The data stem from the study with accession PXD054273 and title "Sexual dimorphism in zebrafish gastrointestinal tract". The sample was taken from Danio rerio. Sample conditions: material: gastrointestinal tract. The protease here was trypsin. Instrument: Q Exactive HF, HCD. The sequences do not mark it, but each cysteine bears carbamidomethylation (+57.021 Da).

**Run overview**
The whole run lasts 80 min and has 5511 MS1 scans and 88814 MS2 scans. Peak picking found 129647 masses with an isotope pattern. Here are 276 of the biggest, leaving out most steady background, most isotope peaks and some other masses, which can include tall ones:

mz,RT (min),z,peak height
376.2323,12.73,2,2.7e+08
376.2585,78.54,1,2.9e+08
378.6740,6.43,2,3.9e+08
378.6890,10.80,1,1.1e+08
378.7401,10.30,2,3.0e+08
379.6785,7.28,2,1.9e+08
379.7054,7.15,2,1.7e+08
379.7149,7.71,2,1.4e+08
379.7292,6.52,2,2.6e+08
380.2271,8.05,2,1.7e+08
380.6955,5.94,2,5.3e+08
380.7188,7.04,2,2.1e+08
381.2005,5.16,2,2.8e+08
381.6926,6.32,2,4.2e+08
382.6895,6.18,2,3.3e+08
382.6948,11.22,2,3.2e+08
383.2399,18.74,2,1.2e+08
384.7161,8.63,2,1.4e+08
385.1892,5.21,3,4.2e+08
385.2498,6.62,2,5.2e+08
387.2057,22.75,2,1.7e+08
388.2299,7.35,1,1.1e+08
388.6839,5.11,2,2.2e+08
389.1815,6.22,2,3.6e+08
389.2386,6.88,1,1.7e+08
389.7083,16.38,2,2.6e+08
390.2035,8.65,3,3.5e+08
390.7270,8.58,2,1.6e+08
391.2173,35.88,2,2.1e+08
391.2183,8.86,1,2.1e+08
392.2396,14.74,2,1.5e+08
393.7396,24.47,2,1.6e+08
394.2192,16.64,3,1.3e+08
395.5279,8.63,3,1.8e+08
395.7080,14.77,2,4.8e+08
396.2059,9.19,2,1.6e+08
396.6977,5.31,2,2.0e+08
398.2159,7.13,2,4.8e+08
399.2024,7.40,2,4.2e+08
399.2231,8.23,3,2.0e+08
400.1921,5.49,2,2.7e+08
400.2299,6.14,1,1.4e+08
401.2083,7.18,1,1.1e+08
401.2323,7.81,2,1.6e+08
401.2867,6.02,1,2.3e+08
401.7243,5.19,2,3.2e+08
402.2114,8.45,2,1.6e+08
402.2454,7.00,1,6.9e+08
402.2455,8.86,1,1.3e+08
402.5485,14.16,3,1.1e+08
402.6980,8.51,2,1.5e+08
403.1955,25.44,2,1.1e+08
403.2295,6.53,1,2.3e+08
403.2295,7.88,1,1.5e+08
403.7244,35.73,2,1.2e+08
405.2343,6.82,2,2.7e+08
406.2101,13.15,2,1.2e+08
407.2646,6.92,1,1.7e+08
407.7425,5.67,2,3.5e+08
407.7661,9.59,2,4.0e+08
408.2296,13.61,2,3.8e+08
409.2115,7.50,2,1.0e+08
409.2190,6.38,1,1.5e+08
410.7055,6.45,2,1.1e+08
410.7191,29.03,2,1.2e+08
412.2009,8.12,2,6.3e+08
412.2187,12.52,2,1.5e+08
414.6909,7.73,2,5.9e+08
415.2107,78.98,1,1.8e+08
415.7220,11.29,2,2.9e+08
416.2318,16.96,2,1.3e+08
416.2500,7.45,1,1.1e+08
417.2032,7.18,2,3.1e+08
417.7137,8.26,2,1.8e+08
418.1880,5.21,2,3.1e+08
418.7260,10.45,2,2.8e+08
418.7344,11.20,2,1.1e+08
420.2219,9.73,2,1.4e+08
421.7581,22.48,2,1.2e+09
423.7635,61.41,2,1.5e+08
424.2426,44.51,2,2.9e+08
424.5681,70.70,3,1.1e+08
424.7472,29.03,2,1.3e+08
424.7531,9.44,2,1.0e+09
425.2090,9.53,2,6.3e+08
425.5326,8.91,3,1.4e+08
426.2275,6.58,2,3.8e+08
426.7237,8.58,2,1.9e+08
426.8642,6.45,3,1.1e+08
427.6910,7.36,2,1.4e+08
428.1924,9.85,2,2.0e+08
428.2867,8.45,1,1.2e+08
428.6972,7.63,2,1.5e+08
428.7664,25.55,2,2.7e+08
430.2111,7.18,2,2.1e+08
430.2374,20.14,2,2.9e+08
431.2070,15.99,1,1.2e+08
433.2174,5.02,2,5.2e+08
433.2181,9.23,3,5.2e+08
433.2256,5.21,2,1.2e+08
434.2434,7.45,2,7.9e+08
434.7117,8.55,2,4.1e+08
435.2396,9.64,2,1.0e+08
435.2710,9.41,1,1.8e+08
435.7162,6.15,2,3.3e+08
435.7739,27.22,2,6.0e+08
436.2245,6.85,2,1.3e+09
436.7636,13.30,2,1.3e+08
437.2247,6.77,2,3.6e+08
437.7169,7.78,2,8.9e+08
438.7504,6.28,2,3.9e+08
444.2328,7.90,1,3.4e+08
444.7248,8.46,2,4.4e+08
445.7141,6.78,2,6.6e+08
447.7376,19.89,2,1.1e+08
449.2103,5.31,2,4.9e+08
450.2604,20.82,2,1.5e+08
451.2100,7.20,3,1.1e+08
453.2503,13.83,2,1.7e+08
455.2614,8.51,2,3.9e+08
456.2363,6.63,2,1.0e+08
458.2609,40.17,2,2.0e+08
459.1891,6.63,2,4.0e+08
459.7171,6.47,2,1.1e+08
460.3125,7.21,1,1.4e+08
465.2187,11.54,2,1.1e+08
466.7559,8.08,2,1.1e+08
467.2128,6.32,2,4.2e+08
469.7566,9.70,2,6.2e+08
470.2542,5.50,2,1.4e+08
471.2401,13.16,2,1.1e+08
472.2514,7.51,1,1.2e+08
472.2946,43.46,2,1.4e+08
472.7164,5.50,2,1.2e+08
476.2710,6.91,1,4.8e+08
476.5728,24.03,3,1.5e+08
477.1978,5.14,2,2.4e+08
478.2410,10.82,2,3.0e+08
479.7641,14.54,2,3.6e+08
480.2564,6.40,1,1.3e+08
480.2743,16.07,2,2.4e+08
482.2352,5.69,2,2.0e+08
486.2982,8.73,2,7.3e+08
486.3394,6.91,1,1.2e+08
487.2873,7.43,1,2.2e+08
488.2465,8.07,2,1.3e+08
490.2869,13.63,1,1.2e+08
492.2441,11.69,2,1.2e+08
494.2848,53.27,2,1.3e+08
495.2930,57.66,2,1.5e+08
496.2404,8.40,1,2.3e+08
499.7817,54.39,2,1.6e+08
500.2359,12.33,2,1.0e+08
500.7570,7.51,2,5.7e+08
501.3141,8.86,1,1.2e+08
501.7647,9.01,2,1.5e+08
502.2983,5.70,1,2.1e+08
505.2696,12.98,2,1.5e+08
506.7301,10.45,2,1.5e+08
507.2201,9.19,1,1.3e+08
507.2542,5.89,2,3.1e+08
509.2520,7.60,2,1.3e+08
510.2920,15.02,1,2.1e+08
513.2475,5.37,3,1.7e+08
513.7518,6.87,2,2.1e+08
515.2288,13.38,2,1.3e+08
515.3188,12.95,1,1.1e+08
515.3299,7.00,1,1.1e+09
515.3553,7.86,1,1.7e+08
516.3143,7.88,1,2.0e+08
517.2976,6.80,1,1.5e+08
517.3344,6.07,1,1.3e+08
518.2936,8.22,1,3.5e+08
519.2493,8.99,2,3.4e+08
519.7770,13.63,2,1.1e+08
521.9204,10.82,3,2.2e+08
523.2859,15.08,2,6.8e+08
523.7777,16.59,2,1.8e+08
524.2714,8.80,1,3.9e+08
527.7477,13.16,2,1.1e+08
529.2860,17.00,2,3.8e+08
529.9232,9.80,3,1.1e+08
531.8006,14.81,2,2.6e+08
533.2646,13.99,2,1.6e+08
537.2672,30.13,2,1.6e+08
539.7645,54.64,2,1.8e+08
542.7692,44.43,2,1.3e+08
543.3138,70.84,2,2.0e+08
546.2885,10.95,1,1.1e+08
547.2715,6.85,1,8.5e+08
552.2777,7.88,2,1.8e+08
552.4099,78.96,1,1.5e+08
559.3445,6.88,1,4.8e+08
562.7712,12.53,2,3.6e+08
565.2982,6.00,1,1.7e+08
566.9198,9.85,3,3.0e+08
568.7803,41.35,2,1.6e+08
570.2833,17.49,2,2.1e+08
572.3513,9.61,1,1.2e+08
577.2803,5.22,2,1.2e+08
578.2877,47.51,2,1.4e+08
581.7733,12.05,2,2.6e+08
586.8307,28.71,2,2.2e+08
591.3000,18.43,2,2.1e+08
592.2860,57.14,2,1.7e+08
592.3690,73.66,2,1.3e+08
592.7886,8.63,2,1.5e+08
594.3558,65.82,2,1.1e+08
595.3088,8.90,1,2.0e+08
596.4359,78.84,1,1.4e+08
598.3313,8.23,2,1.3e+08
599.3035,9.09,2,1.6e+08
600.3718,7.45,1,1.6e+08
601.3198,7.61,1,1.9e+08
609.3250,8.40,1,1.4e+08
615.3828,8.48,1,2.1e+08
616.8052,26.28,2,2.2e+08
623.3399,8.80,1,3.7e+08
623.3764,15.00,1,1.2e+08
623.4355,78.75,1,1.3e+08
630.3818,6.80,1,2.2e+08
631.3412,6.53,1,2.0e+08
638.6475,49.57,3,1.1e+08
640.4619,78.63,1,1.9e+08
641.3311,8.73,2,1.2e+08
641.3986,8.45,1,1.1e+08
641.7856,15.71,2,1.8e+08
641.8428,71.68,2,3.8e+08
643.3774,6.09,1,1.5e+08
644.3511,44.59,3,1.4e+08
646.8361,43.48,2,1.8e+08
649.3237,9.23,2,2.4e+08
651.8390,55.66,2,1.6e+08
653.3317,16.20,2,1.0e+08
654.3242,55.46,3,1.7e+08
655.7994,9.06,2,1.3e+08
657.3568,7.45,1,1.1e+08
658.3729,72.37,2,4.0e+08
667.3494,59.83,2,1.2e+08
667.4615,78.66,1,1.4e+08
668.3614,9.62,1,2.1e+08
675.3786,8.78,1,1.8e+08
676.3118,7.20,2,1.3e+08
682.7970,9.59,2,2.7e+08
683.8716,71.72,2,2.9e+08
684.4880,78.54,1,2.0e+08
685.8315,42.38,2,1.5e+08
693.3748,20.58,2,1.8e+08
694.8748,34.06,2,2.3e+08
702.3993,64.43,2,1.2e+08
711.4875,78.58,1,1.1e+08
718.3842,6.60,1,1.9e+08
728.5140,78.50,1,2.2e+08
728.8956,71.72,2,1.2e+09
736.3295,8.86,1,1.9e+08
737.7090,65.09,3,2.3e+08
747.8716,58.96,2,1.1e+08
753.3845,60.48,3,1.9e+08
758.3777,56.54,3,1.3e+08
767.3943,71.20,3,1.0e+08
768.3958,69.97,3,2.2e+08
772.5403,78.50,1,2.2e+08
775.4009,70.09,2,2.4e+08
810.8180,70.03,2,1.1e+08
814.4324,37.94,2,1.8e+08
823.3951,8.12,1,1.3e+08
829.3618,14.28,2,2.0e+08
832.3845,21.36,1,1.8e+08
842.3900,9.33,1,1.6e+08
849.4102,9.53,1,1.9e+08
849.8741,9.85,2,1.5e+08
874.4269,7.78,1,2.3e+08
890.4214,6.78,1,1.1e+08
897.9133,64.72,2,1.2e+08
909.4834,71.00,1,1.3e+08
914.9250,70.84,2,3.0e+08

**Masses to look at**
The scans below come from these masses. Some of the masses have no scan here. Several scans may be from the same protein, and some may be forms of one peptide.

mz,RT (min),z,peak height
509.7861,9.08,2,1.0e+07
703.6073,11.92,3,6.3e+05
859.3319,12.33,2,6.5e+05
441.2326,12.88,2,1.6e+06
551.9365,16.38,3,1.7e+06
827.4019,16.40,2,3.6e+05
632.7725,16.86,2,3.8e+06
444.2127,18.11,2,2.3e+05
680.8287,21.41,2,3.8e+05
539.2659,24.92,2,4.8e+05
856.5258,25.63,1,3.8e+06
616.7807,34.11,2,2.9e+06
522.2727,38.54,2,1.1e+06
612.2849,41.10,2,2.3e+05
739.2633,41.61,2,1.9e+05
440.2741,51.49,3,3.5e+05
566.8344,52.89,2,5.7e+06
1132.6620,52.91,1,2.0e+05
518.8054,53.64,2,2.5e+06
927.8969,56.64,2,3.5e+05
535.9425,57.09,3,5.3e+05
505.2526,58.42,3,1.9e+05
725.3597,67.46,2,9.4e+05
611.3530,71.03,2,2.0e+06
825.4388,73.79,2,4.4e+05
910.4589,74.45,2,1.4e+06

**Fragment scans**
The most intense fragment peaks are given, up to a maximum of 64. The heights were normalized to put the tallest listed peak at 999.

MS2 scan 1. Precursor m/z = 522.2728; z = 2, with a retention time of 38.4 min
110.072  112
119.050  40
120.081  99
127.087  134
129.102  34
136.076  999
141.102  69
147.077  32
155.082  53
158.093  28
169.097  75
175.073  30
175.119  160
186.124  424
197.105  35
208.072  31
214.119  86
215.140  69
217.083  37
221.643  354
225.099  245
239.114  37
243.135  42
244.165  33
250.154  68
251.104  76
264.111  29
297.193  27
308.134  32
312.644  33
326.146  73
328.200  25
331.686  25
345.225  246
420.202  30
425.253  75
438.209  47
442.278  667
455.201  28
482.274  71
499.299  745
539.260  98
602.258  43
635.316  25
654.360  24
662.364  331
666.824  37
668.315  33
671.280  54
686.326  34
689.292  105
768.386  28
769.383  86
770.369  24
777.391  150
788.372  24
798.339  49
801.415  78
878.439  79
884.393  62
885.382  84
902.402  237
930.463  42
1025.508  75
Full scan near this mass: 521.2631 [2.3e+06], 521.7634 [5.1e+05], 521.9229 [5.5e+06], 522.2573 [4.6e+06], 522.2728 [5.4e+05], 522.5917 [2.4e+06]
Peak labels: no assignments
Best candidate: unassigned

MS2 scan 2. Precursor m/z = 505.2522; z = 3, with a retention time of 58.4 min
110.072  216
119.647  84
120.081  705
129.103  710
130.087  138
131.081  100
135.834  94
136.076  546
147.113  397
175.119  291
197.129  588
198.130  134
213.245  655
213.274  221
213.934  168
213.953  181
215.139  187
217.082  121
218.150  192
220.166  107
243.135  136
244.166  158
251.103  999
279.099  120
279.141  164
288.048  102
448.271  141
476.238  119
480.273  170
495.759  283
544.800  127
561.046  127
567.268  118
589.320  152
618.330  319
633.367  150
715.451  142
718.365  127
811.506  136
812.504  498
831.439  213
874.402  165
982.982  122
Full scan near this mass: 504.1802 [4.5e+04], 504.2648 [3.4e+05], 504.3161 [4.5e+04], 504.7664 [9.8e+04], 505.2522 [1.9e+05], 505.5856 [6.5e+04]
Peak labels: 147.113 (y1+ +K) | 218.150 (y2+ +A) | 476.238 (y4+ +EE) | 589.320 (y5+ +L) | 718.365 (y6+ +E) | 831.439 (y7+ +L) | 480.273 (y8++ +K) | 544.800 (y9++ +E) | 618.330 (y10++ +F) | 279.099 (b2+ +DY) | 129.103 (y1-H2O+) | 130.087 (y1-NH3+) | 251.103 (a2+) | 215.139 (LE-CO internal) | 243.135 (LE internal) | 120.081 (F immonium) | 136.076 (Y immonium)
Best candidate: DYFEKLELEEAK - 99%

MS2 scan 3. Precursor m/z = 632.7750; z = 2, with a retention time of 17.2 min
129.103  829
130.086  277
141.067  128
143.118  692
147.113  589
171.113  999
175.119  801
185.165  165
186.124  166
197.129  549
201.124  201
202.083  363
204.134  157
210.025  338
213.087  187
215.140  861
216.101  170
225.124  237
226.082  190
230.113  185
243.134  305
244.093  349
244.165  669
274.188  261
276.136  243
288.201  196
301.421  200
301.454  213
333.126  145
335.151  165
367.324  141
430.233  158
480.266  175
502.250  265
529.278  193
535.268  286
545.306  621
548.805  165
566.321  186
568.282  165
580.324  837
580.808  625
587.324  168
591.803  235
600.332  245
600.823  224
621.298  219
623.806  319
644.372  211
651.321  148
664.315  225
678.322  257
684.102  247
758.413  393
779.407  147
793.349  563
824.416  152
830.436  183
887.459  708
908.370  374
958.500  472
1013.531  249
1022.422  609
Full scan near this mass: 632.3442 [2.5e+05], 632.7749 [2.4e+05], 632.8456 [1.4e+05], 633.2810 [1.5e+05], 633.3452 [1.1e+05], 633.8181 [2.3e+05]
Peak labels: 175.119 (y1+ +R) | 274.188 (y2+ +V) | 621.298 (y4+ +EW(diox)) | 678.322 (y5+ +G) | 793.349 (y6+ +D) | 908.370 (y7+ +D) | 1022.422 (y8+ +N) | 243.134 (b2+ +EL) | 225.124 (b2-H2O+) | 215.140 (a2+)
Best candidate: ELNDDGEW(diox)VR - 85%

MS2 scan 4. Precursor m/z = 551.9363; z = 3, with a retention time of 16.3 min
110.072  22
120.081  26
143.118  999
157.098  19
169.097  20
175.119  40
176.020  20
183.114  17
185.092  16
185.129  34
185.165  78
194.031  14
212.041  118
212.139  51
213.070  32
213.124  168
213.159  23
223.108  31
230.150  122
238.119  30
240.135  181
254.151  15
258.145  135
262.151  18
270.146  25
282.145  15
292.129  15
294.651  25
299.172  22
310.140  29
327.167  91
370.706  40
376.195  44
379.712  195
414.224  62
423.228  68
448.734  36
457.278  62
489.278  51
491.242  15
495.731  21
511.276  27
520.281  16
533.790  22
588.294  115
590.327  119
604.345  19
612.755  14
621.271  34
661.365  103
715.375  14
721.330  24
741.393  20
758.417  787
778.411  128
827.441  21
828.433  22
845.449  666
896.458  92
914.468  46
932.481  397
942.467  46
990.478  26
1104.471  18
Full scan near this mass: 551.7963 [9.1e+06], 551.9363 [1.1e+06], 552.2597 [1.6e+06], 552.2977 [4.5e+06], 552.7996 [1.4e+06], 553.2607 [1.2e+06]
Peak labels: 175.119 (y1+ +R) | 491.242 (y4+ +CGV) | 588.294 (y5+ +P) | 294.651 (y5++) | 1104.471 (y9+) | 621.271 (y10++ +H) | 721.330 (y12++ +SL) | 213.159 (b2+ +IV) | 612.755 (y10-NH3++) | 185.165 (a2+) | 110.072 (H immonium)
Best candidate: IVSLHCNNQPCGVR - 90%

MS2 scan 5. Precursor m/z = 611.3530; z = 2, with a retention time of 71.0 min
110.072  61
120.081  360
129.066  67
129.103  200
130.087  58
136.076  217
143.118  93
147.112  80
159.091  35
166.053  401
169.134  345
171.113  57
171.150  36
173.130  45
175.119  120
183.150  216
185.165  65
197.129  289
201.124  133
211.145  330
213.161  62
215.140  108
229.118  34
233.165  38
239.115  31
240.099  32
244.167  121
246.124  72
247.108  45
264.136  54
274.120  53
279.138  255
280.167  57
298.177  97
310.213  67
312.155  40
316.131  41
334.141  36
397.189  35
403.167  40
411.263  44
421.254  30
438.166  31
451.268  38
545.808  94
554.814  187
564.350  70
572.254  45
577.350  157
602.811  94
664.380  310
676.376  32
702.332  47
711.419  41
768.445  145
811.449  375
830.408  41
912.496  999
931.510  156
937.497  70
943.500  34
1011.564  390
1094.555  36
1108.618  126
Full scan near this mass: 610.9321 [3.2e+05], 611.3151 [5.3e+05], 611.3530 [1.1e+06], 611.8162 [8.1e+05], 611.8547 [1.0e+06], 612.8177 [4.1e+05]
Peak labels: 175.119 (y1+ +R) | 421.254 (y3+ +VF) | 577.350 (y5+ +GV) | 664.380 (y6+ +S) | 811.449 (y7+ +F) | 912.496 (y8+ +T) | 1011.564 (y9+ +V) | 1108.618 (y10+ +P) | 554.814 (y10++) | 211.145 (b2+ +LP) | 310.213 (b3+ +V) | 411.263 (b4+ +T) | 545.808 (y10-H2O++) | 183.150 (a2+) | 169.134 (PV-CO internal) | 173.130 (VT-CO internal) | 197.129 (PV internal) | 201.124 (VT internal) | 280.167 (PVT-H2O internal) | 298.177 (PVT internal) | 120.081 (F immonium)
Best candidate: LPVTFSGVVFR - 99%

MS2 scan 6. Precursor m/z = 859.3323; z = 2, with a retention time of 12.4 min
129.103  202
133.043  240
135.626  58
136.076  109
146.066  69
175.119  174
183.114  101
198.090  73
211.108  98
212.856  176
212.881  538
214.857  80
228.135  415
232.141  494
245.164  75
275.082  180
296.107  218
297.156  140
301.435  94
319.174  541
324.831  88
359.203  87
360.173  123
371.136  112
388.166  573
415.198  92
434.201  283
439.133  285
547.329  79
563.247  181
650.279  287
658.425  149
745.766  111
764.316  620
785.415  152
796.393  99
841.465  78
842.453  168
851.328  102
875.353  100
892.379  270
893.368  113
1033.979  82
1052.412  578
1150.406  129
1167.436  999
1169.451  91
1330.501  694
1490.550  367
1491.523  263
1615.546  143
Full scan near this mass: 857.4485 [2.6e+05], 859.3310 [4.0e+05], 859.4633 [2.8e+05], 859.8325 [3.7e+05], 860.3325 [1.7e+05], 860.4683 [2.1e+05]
Peak labels: 175.119 (y1+ +R) | 232.141 (y2+ +G) | 319.174 (y3+ +S) | 434.201 (y4+ +D) | 563.247 (y5+ +E) | 650.279 (y6+ +S) | 764.316 (y7+ +N) | 892.379 (y8+ +Q) | 1052.412 (y9+ +C) | 1167.436 (y10+ +D) | 1330.501 (y11+ +Y) | 1490.550 (y12+ +C) | 745.766 (y12++) | 228.135 (b2+ +LN) | 388.166 (b3+ +C) | 875.353 (y8-NH3+) | 1150.406 (y10-NH3+) | 211.108 (b2-NH3+) | 371.136 (b3-NH3+) | 360.173 (a3+) | 275.082 (NC internal) | 439.133 (CYD internal) | 133.043 (C(cam) immonium) | 136.076 (Y immonium)
Best candidate: LNCYDCQNSEDSGR - 99%

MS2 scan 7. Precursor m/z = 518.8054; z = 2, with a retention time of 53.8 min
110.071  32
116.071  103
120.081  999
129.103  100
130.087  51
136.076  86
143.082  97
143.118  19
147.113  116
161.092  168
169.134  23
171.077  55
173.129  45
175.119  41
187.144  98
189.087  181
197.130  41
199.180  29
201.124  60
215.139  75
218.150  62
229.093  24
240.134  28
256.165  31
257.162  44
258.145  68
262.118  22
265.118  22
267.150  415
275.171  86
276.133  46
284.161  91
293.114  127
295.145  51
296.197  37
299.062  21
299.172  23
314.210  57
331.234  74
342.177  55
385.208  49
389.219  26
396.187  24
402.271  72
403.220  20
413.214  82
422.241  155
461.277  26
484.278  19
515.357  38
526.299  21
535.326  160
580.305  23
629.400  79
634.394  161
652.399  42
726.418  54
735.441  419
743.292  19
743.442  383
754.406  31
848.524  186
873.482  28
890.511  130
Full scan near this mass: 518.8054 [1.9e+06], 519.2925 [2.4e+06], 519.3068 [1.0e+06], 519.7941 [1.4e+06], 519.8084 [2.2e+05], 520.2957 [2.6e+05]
Peak labels: 147.113 (y1+ +K) | 275.171 (y2+ +Q) | 422.241 (y3+ +F) | 535.326 (y4+ +L) | 634.394 (y5+ +V) | 735.441 (y6+ +T) | 848.524 (y7+ +I) | 189.087 (b2+ +ST) | 403.220 (b4+ +IT) | 129.103 (y1-H2O+) | 130.087 (y1-NH3+) | 257.162 (y2-H2O+) | 258.145 (y2-NH3+) | 171.077 (b2-H2O+) | 284.161 (b3-H2O+) | 385.208 (b4-H2O+) | 484.278 (b5-H2O+) | 873.482 (b8-NH3+) | 161.092 (a2+) | 173.129 (TV-CO internal) | 187.144 (TI-CO internal) | 197.130 (TI-H2O internal) | 201.124 (TV internal) | 215.139 (TI internal) | 276.133 (FQ internal) | 296.197 (ITV-H2O internal) | 314.210 (ITV internal) | 389.219 (LFQ internal) | 461.277 (TVLF internal) | 120.081 (F immonium)
Best candidate: STITVLFQK - 99%

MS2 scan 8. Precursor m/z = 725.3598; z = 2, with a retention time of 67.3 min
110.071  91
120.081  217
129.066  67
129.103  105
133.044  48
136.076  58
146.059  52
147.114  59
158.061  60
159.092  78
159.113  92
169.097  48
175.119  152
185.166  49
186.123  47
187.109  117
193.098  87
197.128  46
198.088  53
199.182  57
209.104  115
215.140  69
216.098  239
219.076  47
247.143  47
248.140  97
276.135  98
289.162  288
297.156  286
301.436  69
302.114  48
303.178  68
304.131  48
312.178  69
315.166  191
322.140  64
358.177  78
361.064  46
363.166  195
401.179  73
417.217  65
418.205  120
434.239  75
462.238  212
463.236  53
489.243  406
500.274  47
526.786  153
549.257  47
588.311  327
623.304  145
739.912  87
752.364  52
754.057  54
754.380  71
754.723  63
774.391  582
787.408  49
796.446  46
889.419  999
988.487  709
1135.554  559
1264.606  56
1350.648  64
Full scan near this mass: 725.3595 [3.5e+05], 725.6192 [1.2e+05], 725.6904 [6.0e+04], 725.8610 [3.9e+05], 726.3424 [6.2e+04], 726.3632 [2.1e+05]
Peak labels: 175.119 (y1+ +R) | 289.162 (y2+ +N) | 418.205 (y3+ +E) | 489.243 (y4+ +A) | 588.311 (y5+ +V) | 774.391 (y6+ +W) | 889.419 (y7+ +D) | 988.487 (y8+ +V) | 1135.554 (y9+ +F) | 1350.648 (y11+ +SQ) | 187.109 (b2+ +VS) | 315.166 (b3+ +Q) | 462.238 (b4+ +F) | 401.179 (y3-NH3+) | 623.304 (y10-H2O++) | 169.097 (b2-H2O+) | 297.156 (b3-H2O+) | 159.113 (a2+) | 434.239 (a4+) | 198.088 (SQ-H2O internal) | 216.098 (SQ internal) | 247.143 (FV internal) | 248.140 (QF-CO internal) | 276.135 (QF internal) | 302.114 (DW internal) | 363.166 (SQF internal) | 120.081 (F immonium) | 159.092 (W immonium)
Best candidate: VSQFVDWVAENR - 99%

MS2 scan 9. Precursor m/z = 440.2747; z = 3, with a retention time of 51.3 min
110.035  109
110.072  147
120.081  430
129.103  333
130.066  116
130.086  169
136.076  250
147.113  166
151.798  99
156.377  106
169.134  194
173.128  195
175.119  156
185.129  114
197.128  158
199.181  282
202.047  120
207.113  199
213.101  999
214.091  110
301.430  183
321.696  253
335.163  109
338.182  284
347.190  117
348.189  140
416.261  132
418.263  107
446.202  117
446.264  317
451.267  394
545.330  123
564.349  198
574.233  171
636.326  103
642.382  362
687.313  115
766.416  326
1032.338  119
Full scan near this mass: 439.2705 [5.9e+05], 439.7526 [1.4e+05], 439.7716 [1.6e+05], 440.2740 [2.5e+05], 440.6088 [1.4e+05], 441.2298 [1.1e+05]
Peak labels: 147.113 (y1+ +K) | 347.190 (y3+ +AE) | 446.264 (y4+ +V) | 545.330 (y5+ +V) | 642.382 (y6+ +P) | 321.696 (y6++) | 338.182 (b3+ +ISH) | 451.267 (b4+ +L) | 564.349 (b5+ +I) | 129.103 (y1-H2O+) | 130.086 (y1-NH3+) | 130.066 (y2-NH3++) | 173.128 (a2+) | 110.072 (H immonium)
Best candidate: ISHLILPVVAEK - 99%

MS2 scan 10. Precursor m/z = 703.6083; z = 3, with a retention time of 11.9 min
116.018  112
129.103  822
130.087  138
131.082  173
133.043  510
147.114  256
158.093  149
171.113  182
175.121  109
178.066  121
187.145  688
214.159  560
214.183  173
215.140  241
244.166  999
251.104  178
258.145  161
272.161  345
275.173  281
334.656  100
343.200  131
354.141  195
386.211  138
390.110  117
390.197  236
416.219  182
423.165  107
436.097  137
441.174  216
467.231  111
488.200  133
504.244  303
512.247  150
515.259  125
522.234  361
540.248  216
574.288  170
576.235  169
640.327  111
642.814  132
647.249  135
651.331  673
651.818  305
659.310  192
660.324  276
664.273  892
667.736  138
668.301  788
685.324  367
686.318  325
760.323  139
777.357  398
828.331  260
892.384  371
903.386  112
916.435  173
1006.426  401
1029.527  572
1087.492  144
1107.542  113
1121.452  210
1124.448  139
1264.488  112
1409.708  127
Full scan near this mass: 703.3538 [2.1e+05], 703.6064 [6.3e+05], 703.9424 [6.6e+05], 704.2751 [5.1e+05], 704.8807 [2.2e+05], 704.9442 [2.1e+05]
Peak labels: 147.114 (y1+ +K) | 275.173 (y2+ +Q) | 390.197 (y3+ +D) | 504.244 (y4+ +N) | 664.273 (y5+ +C) | 777.357 (y6+ +L) | 892.384 (y7+ +D) | 1006.426 (y8+ +N) | 1121.452 (y9+ +D) | 354.141 (b3+ +TDH) | 441.174 (b4+ +S) | 540.248 (b5+ +V) | 668.301 (b6+ +Q) | 334.656 (b6++) | 828.331 (b7+ +C) | 129.103 (y1-H2O+) | 130.087 (y1-NH3+) | 258.145 (y2-NH3+) | 647.249 (y5-NH3+) | 760.323 (y6-NH3+) | 423.165 (b4-H2O+) | 522.234 (b5-H2O+) | 512.247 (a5+) | 390.110 (CDN internal) | 436.097 (CCD internal) | 133.043 (C(cam) immonium)
Best candidate: TDHSVQCCDNDLCNDQK - 99%

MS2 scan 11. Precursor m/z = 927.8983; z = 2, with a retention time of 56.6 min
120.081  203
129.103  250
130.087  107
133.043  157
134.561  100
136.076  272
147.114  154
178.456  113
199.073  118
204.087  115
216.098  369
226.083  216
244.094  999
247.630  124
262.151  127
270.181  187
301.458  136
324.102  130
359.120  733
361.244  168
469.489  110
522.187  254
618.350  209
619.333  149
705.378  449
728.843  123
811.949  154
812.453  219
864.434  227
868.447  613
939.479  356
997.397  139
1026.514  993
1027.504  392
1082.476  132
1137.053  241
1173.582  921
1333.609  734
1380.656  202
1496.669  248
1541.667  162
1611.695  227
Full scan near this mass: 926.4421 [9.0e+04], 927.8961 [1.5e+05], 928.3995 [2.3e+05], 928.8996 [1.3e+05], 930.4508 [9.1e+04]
Peak labels: 147.114 (y1+ +K) | 361.244 (y3+ +TL) | 618.350 (y6+ +GAE) | 705.378 (y7+ +S) | 868.447 (y8+ +Y) | 939.479 (y9+ +A) | 1026.514 (y10+ +S) | 1173.582 (y11+ +F) | 1333.609 (y12+ +C) | 1496.669 (y13+ +Y) | 1611.695 (y14+ +D) | 244.094 (b2+ +NE) | 359.120 (b3+ +D) | 522.187 (b4+ +Y) | 129.103 (y1-H2O+) | 130.087 (y1-NH3+) | 226.083 (b2-H2O+) | 216.098 (a2+) | 324.102 (YC internal) | 120.081 (F immonium) | 133.043 (C(cam) immonium) | 136.076 (Y immonium)
Best candidate: NEDYCFSAYSGAETLK - 99%

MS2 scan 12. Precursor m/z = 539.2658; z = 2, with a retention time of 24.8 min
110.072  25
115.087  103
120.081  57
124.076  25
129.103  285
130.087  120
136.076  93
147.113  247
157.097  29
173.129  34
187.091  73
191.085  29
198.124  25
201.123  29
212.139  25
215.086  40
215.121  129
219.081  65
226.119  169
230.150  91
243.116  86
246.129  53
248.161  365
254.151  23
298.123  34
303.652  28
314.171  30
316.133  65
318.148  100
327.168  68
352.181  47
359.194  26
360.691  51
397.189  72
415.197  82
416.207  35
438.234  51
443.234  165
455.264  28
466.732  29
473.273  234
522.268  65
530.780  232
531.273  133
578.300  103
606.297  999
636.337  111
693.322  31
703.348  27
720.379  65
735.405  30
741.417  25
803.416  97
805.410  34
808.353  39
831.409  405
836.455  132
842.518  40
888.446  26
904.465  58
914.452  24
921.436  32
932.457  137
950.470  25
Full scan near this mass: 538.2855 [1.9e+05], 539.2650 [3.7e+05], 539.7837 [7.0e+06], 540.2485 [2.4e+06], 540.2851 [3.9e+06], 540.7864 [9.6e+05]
Peak labels: 147.113 (y1+ +K) | 606.297 (y5+) | 303.652 (y5++) | 693.322 (y6+ +S) | 808.353 (y7+ +D) | 921.436 (y8+ +L) | 157.097 (b2+ +GV) | 130.087 (y1-NH3+) | 129.103 (a2+)
Best candidate: GVLDSEMAQK - 98%

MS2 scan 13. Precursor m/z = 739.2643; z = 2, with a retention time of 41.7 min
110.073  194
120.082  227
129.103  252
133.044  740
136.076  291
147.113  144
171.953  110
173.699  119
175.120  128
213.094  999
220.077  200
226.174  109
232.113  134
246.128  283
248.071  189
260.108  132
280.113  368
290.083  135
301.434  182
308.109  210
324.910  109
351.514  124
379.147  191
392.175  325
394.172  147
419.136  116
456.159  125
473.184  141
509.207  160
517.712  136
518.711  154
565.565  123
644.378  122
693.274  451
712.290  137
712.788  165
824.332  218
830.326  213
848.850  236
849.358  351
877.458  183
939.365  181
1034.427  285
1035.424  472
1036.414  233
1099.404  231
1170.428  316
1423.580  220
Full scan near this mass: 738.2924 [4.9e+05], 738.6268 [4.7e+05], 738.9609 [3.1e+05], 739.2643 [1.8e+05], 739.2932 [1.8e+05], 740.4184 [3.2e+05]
Peak labels: 147.113 (y1+ +K) | 509.207 (y4+ +DCS) | 824.332 (y6+ +WE) | 939.365 (y7+ +D) | 1170.428 (y9+ +AC) | 308.109 (b2+ +CF) | 379.147 (b3+ +A) | 129.103 (y1-H2O+) | 133.044 (a1+) | 280.113 (a2+) | 120.082 (F immonium)
Best candidate: CFACDWEDCSK - 99%

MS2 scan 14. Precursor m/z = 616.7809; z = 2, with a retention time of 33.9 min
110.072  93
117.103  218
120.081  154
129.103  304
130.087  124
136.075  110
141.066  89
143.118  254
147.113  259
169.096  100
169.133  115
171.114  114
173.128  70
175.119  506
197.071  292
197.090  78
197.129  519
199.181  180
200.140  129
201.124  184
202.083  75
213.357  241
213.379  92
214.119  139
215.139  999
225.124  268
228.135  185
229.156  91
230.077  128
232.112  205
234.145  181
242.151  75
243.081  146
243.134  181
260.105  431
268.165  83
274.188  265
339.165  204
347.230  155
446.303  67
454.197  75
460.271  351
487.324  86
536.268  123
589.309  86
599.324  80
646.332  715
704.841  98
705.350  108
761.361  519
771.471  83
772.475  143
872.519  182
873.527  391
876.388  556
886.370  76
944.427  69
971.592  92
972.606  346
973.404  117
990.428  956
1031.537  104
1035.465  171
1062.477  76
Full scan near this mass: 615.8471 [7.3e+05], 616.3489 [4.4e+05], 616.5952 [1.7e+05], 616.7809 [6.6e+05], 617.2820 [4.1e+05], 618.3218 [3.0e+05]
Relative to scan 3, this peptide measures about 31.99 Da lighter. Shared peaks include scan 3's b2+, y1+ and y2+. Moved by the same mass: that scan's y4+ to 589.309, y5+ to 646.332, y6+ to 761.361, y7+ to 876.388, y8+ to 990.428.
Peak labels: 175.119 (y1+ +R) | 274.188 (y2+ +V) | 460.271 (y3+ +W) | 589.309 (y4+ +E) | 646.332 (y5+ +G) | 761.361 (y6+ +D) | 876.388 (y7+ +D) | 990.428 (y8+ +N) | 243.134 (b2+ +EL) | 973.404 (y8-NH3+) | 225.124 (b2-H2O+) | 339.165 (b3-H2O+) | 454.197 (b4-H2O+) | 215.139 (a2+) | 200.140 (LN-CO internal) | 202.083 (ND-CO internal) | 228.135 (LN internal) | 230.077 (ND internal)
Best candidate: ELNDDGEWVR - 99%

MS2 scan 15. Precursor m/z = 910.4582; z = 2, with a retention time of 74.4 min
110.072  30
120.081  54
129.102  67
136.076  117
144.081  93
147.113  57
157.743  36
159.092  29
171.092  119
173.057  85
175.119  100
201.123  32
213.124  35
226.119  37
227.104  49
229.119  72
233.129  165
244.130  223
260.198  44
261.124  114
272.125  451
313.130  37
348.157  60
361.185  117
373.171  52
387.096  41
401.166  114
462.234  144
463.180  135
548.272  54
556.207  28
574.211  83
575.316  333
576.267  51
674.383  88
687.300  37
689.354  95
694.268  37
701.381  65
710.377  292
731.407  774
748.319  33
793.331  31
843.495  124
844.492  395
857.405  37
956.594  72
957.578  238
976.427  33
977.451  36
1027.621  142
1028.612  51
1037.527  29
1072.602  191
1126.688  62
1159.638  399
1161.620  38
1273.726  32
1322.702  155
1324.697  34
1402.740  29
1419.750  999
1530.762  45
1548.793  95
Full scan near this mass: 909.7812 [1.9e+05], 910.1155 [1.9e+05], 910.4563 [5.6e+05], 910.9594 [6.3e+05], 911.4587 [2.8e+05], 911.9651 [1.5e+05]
Peak labels: 175.119 (y1+ +R) | 361.185 (y3+ +GE) | 462.234 (y4+ +T) | 575.316 (y5+ +L) | 674.383 (y6+ +V) | 731.407 (y7+ +G) | 844.492 (y8+ +L) | 957.578 (y9+ +L) | 1072.602 (y10+ +D) | 1159.638 (y11+ +S) | 1322.702 (y12+ +Y) | 1419.750 (y13+ +P) | 710.377 (y13++) | 1548.793 (y14+ +E) | 173.057 (b2+ +DG) | 272.125 (b3+ +V) | 401.166 (b4+ +E) | 748.319 (b7+ +PYS) | 976.427 (b9+ +DL) | 1402.740 (y13-NH3+) | 701.381 (y13-H2O++) | 244.130 (a3+) | 373.171 (a4+) | 201.123 (VE-CO internal) | 227.104 (EP internal) | 229.119 (VE internal) | 233.129 (PY-CO internal) | 261.124 (PY internal) | 348.157 (PYS internal) | 576.267 (PYSDL internal) | 689.354 (PYSDLL internal) | 136.076 (Y immonium)
Best candidate: DGVEPYSDLLGVLTGER - 99%

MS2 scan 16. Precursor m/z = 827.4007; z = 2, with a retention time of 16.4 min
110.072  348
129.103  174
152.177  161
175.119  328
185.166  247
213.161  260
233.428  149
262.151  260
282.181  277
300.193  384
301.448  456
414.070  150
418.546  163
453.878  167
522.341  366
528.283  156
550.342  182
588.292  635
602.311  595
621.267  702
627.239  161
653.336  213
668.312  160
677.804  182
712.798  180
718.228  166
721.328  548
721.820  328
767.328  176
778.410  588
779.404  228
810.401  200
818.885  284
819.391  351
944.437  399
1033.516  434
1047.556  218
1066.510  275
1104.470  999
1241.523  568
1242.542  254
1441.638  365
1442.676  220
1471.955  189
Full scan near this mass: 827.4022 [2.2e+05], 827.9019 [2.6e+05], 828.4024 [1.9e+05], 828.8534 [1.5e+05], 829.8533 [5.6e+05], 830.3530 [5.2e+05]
Same neutral mass as scan 4, in a different charge state and at about the same time. Shared peaks include scan 4's b2+, y1+, y5+, y9+, y10++ and y12++.
Peak labels: 175.119 (y1+ +R) | 588.292 (y5+) | 944.437 (y8+ +NNQ) | 1104.470 (y9+ +C) | 1241.523 (y10+ +H) | 621.267 (y10++) | 677.804 (y11++ +L) | 1441.638 (y12+ +S) | 721.328 (y12++) | 213.161 (b2+ +IV) | 300.193 (b3+ +S) | 550.342 (b5+ +LH) | 1066.510 (b9+) | 282.181 (b3-H2O+) | 185.166 (a2+) | 522.341 (a5+) | 818.885 (prec-NH3++) | 110.072 (H immonium) | 819.391 (prec-NH3++ M+1)
Best candidate: IVSLHCNNQPCGVR - 99%

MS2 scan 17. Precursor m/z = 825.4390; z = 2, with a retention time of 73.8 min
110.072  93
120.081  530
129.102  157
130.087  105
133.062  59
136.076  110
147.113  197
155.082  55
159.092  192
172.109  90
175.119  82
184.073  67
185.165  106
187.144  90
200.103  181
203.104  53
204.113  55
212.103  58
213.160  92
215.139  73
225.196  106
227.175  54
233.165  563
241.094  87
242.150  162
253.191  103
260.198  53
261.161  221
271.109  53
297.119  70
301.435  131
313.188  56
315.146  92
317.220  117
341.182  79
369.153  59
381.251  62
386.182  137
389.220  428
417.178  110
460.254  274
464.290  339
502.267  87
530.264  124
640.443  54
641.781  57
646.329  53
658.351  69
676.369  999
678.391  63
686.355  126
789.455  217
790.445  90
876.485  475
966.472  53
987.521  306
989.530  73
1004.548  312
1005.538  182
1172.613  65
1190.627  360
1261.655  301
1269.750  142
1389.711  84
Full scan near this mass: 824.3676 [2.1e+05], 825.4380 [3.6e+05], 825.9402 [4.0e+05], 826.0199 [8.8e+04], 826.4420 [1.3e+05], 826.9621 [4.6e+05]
Peak labels: 147.113 (y1+ +K) | 260.198 (y2+ +I) | 317.220 (y3+ +G) | 464.290 (y4+ +F) | 676.369 (y6+ +PD) | 789.455 (y7+ +L) | 876.485 (y8+ +S) | 1004.548 (y9+ +Q) | 1190.627 (y10+ +W) | 1261.655 (y11+ +A) | 1389.711 (y12+ +Q) | 261.161 (b2+ +FI) | 389.220 (b3+ +Q) | 460.254 (b4+ +A) | 646.329 (b5+ +W) | 129.102 (y1-H2O+) | 130.087 (y1-NH3+) | 658.351 (y6-H2O+) | 987.521 (y9-NH3+) | 1172.613 (y10-H2O+) | 686.355 (y12-H2O++) | 233.165 (a2+) | 172.109 (QA-CO internal) | 200.103 (QA internal) | 242.150 (IQ internal) | 313.188 (IQA internal) | 315.146 (WQ internal) | 386.182 (QAW internal) | 417.178 (PDFG internal) | 530.264 (PDFGI internal) | 120.081 (F immonium) | 159.092 (W immonium)
Best candidate: FIQAWQSLPDFGIK - 99%

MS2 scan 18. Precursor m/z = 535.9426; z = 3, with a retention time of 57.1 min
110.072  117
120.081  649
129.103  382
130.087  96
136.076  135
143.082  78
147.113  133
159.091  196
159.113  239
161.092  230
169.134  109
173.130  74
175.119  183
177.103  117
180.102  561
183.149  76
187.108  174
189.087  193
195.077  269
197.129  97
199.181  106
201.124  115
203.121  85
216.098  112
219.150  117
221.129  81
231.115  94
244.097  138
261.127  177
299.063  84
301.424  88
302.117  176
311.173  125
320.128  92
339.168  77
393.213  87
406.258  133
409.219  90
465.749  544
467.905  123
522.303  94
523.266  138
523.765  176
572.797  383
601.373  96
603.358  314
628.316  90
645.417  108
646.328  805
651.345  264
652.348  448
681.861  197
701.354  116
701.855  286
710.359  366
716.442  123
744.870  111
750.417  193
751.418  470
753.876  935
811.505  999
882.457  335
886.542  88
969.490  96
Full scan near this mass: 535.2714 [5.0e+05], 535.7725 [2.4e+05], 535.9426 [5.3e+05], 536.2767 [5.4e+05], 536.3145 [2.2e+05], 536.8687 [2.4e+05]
Peak labels: 175.119 (y1+ +R) | 465.749 (y7++) | 523.266 (y8++ +D) | 572.797 (y9++ +V) | 646.328 (y10++ +F) | 710.359 (y11++ +Q) | 753.876 (y12++ +S) | 187.108 (b2+ +VS) | 628.316 (y5-NH3+) | 701.354 (y11-H2O++) | 744.870 (y12-H2O++) | 159.113 (a2+) | 120.081 (F immonium) | 159.091 (W immonium) | 523.765 (y8++ M+1)
Best candidate: VSQFVDWVAENRR - 99%
Likely also present: TSMVEIFSR, charge 2, m/z 535.27; its peaks: 189.087 (b2+) | 320.128 (b3+) | 409.219 (y3+) | 522.303 (y4+) | 651.345 (y5+) | 750.417 (y6+)

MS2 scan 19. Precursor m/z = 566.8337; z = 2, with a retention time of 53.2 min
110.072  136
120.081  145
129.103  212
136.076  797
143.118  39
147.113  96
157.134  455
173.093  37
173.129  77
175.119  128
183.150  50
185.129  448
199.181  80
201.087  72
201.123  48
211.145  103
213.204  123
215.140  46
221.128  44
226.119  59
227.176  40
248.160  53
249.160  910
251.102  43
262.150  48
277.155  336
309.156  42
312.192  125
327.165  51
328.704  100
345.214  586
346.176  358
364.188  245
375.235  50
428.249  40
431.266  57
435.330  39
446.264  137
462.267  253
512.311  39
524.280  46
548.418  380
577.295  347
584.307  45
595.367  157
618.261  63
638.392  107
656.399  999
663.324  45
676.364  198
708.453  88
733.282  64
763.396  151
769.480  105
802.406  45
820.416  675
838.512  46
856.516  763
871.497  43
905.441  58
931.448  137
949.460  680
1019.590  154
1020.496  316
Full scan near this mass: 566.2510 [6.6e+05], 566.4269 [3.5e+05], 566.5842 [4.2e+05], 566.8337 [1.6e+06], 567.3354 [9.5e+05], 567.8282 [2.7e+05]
Peak labels: 147.113 (y1+ +K) | 248.160 (y2+ +T) | 345.214 (y3+ +P) | 446.264 (y4+ +T) | 656.399 (y6+ +PL) | 328.704 (y6++) | 769.480 (y7+ +L) | 856.516 (y8+ +S) | 1019.590 (y9+ +Y) | 277.155 (b2+ +LY) | 364.188 (b3+ +S) | 129.103 (y1-H2O+) | 428.249 (y4-H2O+) | 638.392 (y6-H2O+) | 838.512 (y8-H2O+) | 346.176 (b3-H2O+) | 249.160 (a2+) | 173.129 (SL-CO internal) | 183.150 (LP-CO internal) | 201.123 (SL internal) | 211.145 (LP internal) | 215.140 (LT internal) | 251.102 (YS internal) | 312.192 (PLT internal) | 136.076 (Y immonium)
Best candidate: LYSLPLTPTK - 99%

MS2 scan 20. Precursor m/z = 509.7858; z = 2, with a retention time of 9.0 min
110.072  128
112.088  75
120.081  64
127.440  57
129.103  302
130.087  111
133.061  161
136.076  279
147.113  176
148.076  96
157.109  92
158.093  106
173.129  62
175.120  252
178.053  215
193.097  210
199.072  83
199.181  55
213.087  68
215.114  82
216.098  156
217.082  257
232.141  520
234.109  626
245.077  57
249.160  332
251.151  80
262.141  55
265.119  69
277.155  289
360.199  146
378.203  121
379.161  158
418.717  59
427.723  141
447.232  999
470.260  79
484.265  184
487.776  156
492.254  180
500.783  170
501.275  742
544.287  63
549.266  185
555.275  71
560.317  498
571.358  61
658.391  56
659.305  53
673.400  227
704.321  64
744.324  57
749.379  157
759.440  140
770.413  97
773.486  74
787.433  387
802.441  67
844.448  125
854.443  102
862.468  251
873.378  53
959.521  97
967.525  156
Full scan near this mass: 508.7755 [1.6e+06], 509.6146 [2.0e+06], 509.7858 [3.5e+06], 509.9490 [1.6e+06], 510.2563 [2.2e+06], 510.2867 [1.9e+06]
Peak labels: 175.120 (y1+ +R) | 232.141 (y2+ +G) | 549.266 (y5+ +TSE) | 749.379 (y7+ +TV) | 862.468 (y8+ +L) | 571.358 (b5+) | 658.391 (b6+ +S) | 787.433 (b7+ +E) | 844.448 (b8+ +G) | 157.109 (y1-H2O+) | 158.093 (y1-NH3+) | 215.114 (y2-NH3+) | 216.098 (y4-NH3++) | 770.413 (b7-NH3+) | 759.440 (a7+) | 500.783 (prec-H2O++) | 501.275 (prec-NH3++) | 112.088 (R-NH3 immonium)
Best candidate: RLTVTSEGR - 99%

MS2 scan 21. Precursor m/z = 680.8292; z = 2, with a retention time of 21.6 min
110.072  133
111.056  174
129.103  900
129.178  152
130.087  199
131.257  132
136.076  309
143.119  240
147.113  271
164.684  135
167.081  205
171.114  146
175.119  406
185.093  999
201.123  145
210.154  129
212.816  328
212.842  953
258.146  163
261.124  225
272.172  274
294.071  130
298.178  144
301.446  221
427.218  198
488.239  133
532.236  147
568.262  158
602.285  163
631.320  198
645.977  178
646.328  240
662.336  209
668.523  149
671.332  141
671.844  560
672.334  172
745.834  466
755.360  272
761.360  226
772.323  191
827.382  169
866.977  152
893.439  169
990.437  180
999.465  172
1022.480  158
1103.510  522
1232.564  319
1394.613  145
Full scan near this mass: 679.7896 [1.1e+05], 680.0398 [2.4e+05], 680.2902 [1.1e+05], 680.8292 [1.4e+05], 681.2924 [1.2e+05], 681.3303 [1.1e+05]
Compared with scan 14, this peptide measures about 128.10 Da heavier. The peaks in common include that scan's y1+, y5+, y6+ and y8+.
Peak labels: 175.119 (y1+ +R) | 646.328 (y5+) | 761.360 (y6+ +D) | 990.437 (y8+ +ND) | 1103.510 (y9+ +L) | 1232.564 (y10+ +E) | 258.146 (b2+ +KE)
Best candidate: KELNDDGEWVR - 99%

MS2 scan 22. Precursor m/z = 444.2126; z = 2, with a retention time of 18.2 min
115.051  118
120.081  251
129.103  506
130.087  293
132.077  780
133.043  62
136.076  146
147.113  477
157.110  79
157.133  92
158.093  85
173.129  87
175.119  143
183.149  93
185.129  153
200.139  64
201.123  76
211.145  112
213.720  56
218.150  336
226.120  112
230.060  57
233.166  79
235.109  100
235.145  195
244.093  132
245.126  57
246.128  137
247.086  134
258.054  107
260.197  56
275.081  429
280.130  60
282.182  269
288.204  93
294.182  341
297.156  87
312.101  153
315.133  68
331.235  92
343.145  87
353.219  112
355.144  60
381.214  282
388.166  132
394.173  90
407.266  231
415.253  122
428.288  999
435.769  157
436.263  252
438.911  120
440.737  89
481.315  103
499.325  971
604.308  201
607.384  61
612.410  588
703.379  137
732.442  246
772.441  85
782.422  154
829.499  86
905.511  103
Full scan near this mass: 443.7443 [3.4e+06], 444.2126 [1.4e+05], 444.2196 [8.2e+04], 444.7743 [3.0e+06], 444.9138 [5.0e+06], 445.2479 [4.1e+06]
Peak labels: no assignments
Best candidate: unknown

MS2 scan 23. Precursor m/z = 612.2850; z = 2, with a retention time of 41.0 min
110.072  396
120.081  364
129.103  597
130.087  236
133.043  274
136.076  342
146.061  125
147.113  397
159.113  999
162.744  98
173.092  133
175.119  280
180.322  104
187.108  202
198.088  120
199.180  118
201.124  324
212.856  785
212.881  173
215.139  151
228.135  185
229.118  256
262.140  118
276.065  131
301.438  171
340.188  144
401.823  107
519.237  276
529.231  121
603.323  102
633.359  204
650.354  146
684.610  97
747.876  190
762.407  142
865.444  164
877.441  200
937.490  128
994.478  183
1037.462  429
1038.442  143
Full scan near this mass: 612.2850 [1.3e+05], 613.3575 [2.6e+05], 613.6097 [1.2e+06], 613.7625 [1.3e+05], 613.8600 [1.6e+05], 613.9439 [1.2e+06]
Peak labels: 147.113 (y1+ +K) | 633.359 (y5+) | 762.407 (y6+ +E) | 877.441 (y7+ +D) | 1037.462 (y8+ +C) | 519.237 (y8++) | 187.108 (b2+ +SV) | 129.103 (y1-H2O+) | 130.087 (y1-NH3+) | 159.113 (a2+) | 340.188 (PEI internal) | 120.081 (F immonium) | 133.043 (C(cam) immonium)
Best candidate: SVCDEPEIFK - 99%

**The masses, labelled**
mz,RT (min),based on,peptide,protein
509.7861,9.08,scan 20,RLTVTSEGR,tmprss15
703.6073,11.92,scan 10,TDHSVQCCDNDLCNDQK,si:dkey-102g19.3
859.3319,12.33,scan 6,LNCYDCQNSEDSGR,si:dkey-102g19.3
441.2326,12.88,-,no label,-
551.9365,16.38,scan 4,IVSLHCNNQPCGVR,tmprss15
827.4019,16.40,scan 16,IVSLHCNNQPCGVR,tmprss15
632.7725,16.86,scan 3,ELNDDGEW(diox)VR,tmprss15
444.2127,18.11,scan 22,no label,-
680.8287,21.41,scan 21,KELNDDGEWVR,tmprss15
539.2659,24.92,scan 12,GVLDSEMAQK,tmprss15
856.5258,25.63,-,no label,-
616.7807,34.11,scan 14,ELNDDGEWVR,tmprss15
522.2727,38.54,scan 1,no label,-
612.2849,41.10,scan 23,SVCDEPEIFK,si:dkey-102g19.3
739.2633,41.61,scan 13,CFACDWEDCSK,si:dkey-102g19.3
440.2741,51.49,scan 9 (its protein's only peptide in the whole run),ISHLILPVVAEK,Uncharacterized protein isoform X1 (A0AC58G714) (rests on one peptide)
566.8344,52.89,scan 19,LYSLPLTPTK,tmprss15
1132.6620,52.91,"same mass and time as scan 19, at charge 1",LYSLPLTPTK,tmprss15
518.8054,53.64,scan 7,STITVLFQK,tmprss15
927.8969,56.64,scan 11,NEDYCFSAYSGAETLK,si:dkey-102g19.3
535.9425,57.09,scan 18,VSQFVDWVAENRR,tmprss15
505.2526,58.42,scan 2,DYFEKLELEEAK,prkar1aa
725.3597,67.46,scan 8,VSQFVDWVAENR,tmprss15
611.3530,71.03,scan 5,LPVTFSGVVFR,fermt1
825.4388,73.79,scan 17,FIQAWQSLPDFGIK,fermt1
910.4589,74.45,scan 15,DGVEPYSDLLGVLTGER,tmprss15

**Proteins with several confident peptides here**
- Scans 3, 4, 7, 8, 12, 14, 15, 16, 18, 19, 20 and 21: 10 peptides of Enteropeptidase (tmprss15, A0AB32TAA8). These scans cover residues 125-134, 348-358, 399-408, 426-443, 572-588, 750-763 and 1005-1017 of its 1025 residues.
- Scans 5 and 17: 2 peptides of Fermitin family homolog 1 (fermt1, A0AC58I6D8). These scans cover residues 108-118 and 539-552 of its 661 residues.
- Scans 6, 10, 11, 13 and 23: 5 peptides of Uncharacterized protein LOC566752 precursor (si:dkey-102g19.3, A0AB13A3T4). These scans cover residues 18-31, 83-99, 113-123, 130-145 and 151-160 of its 199 residues.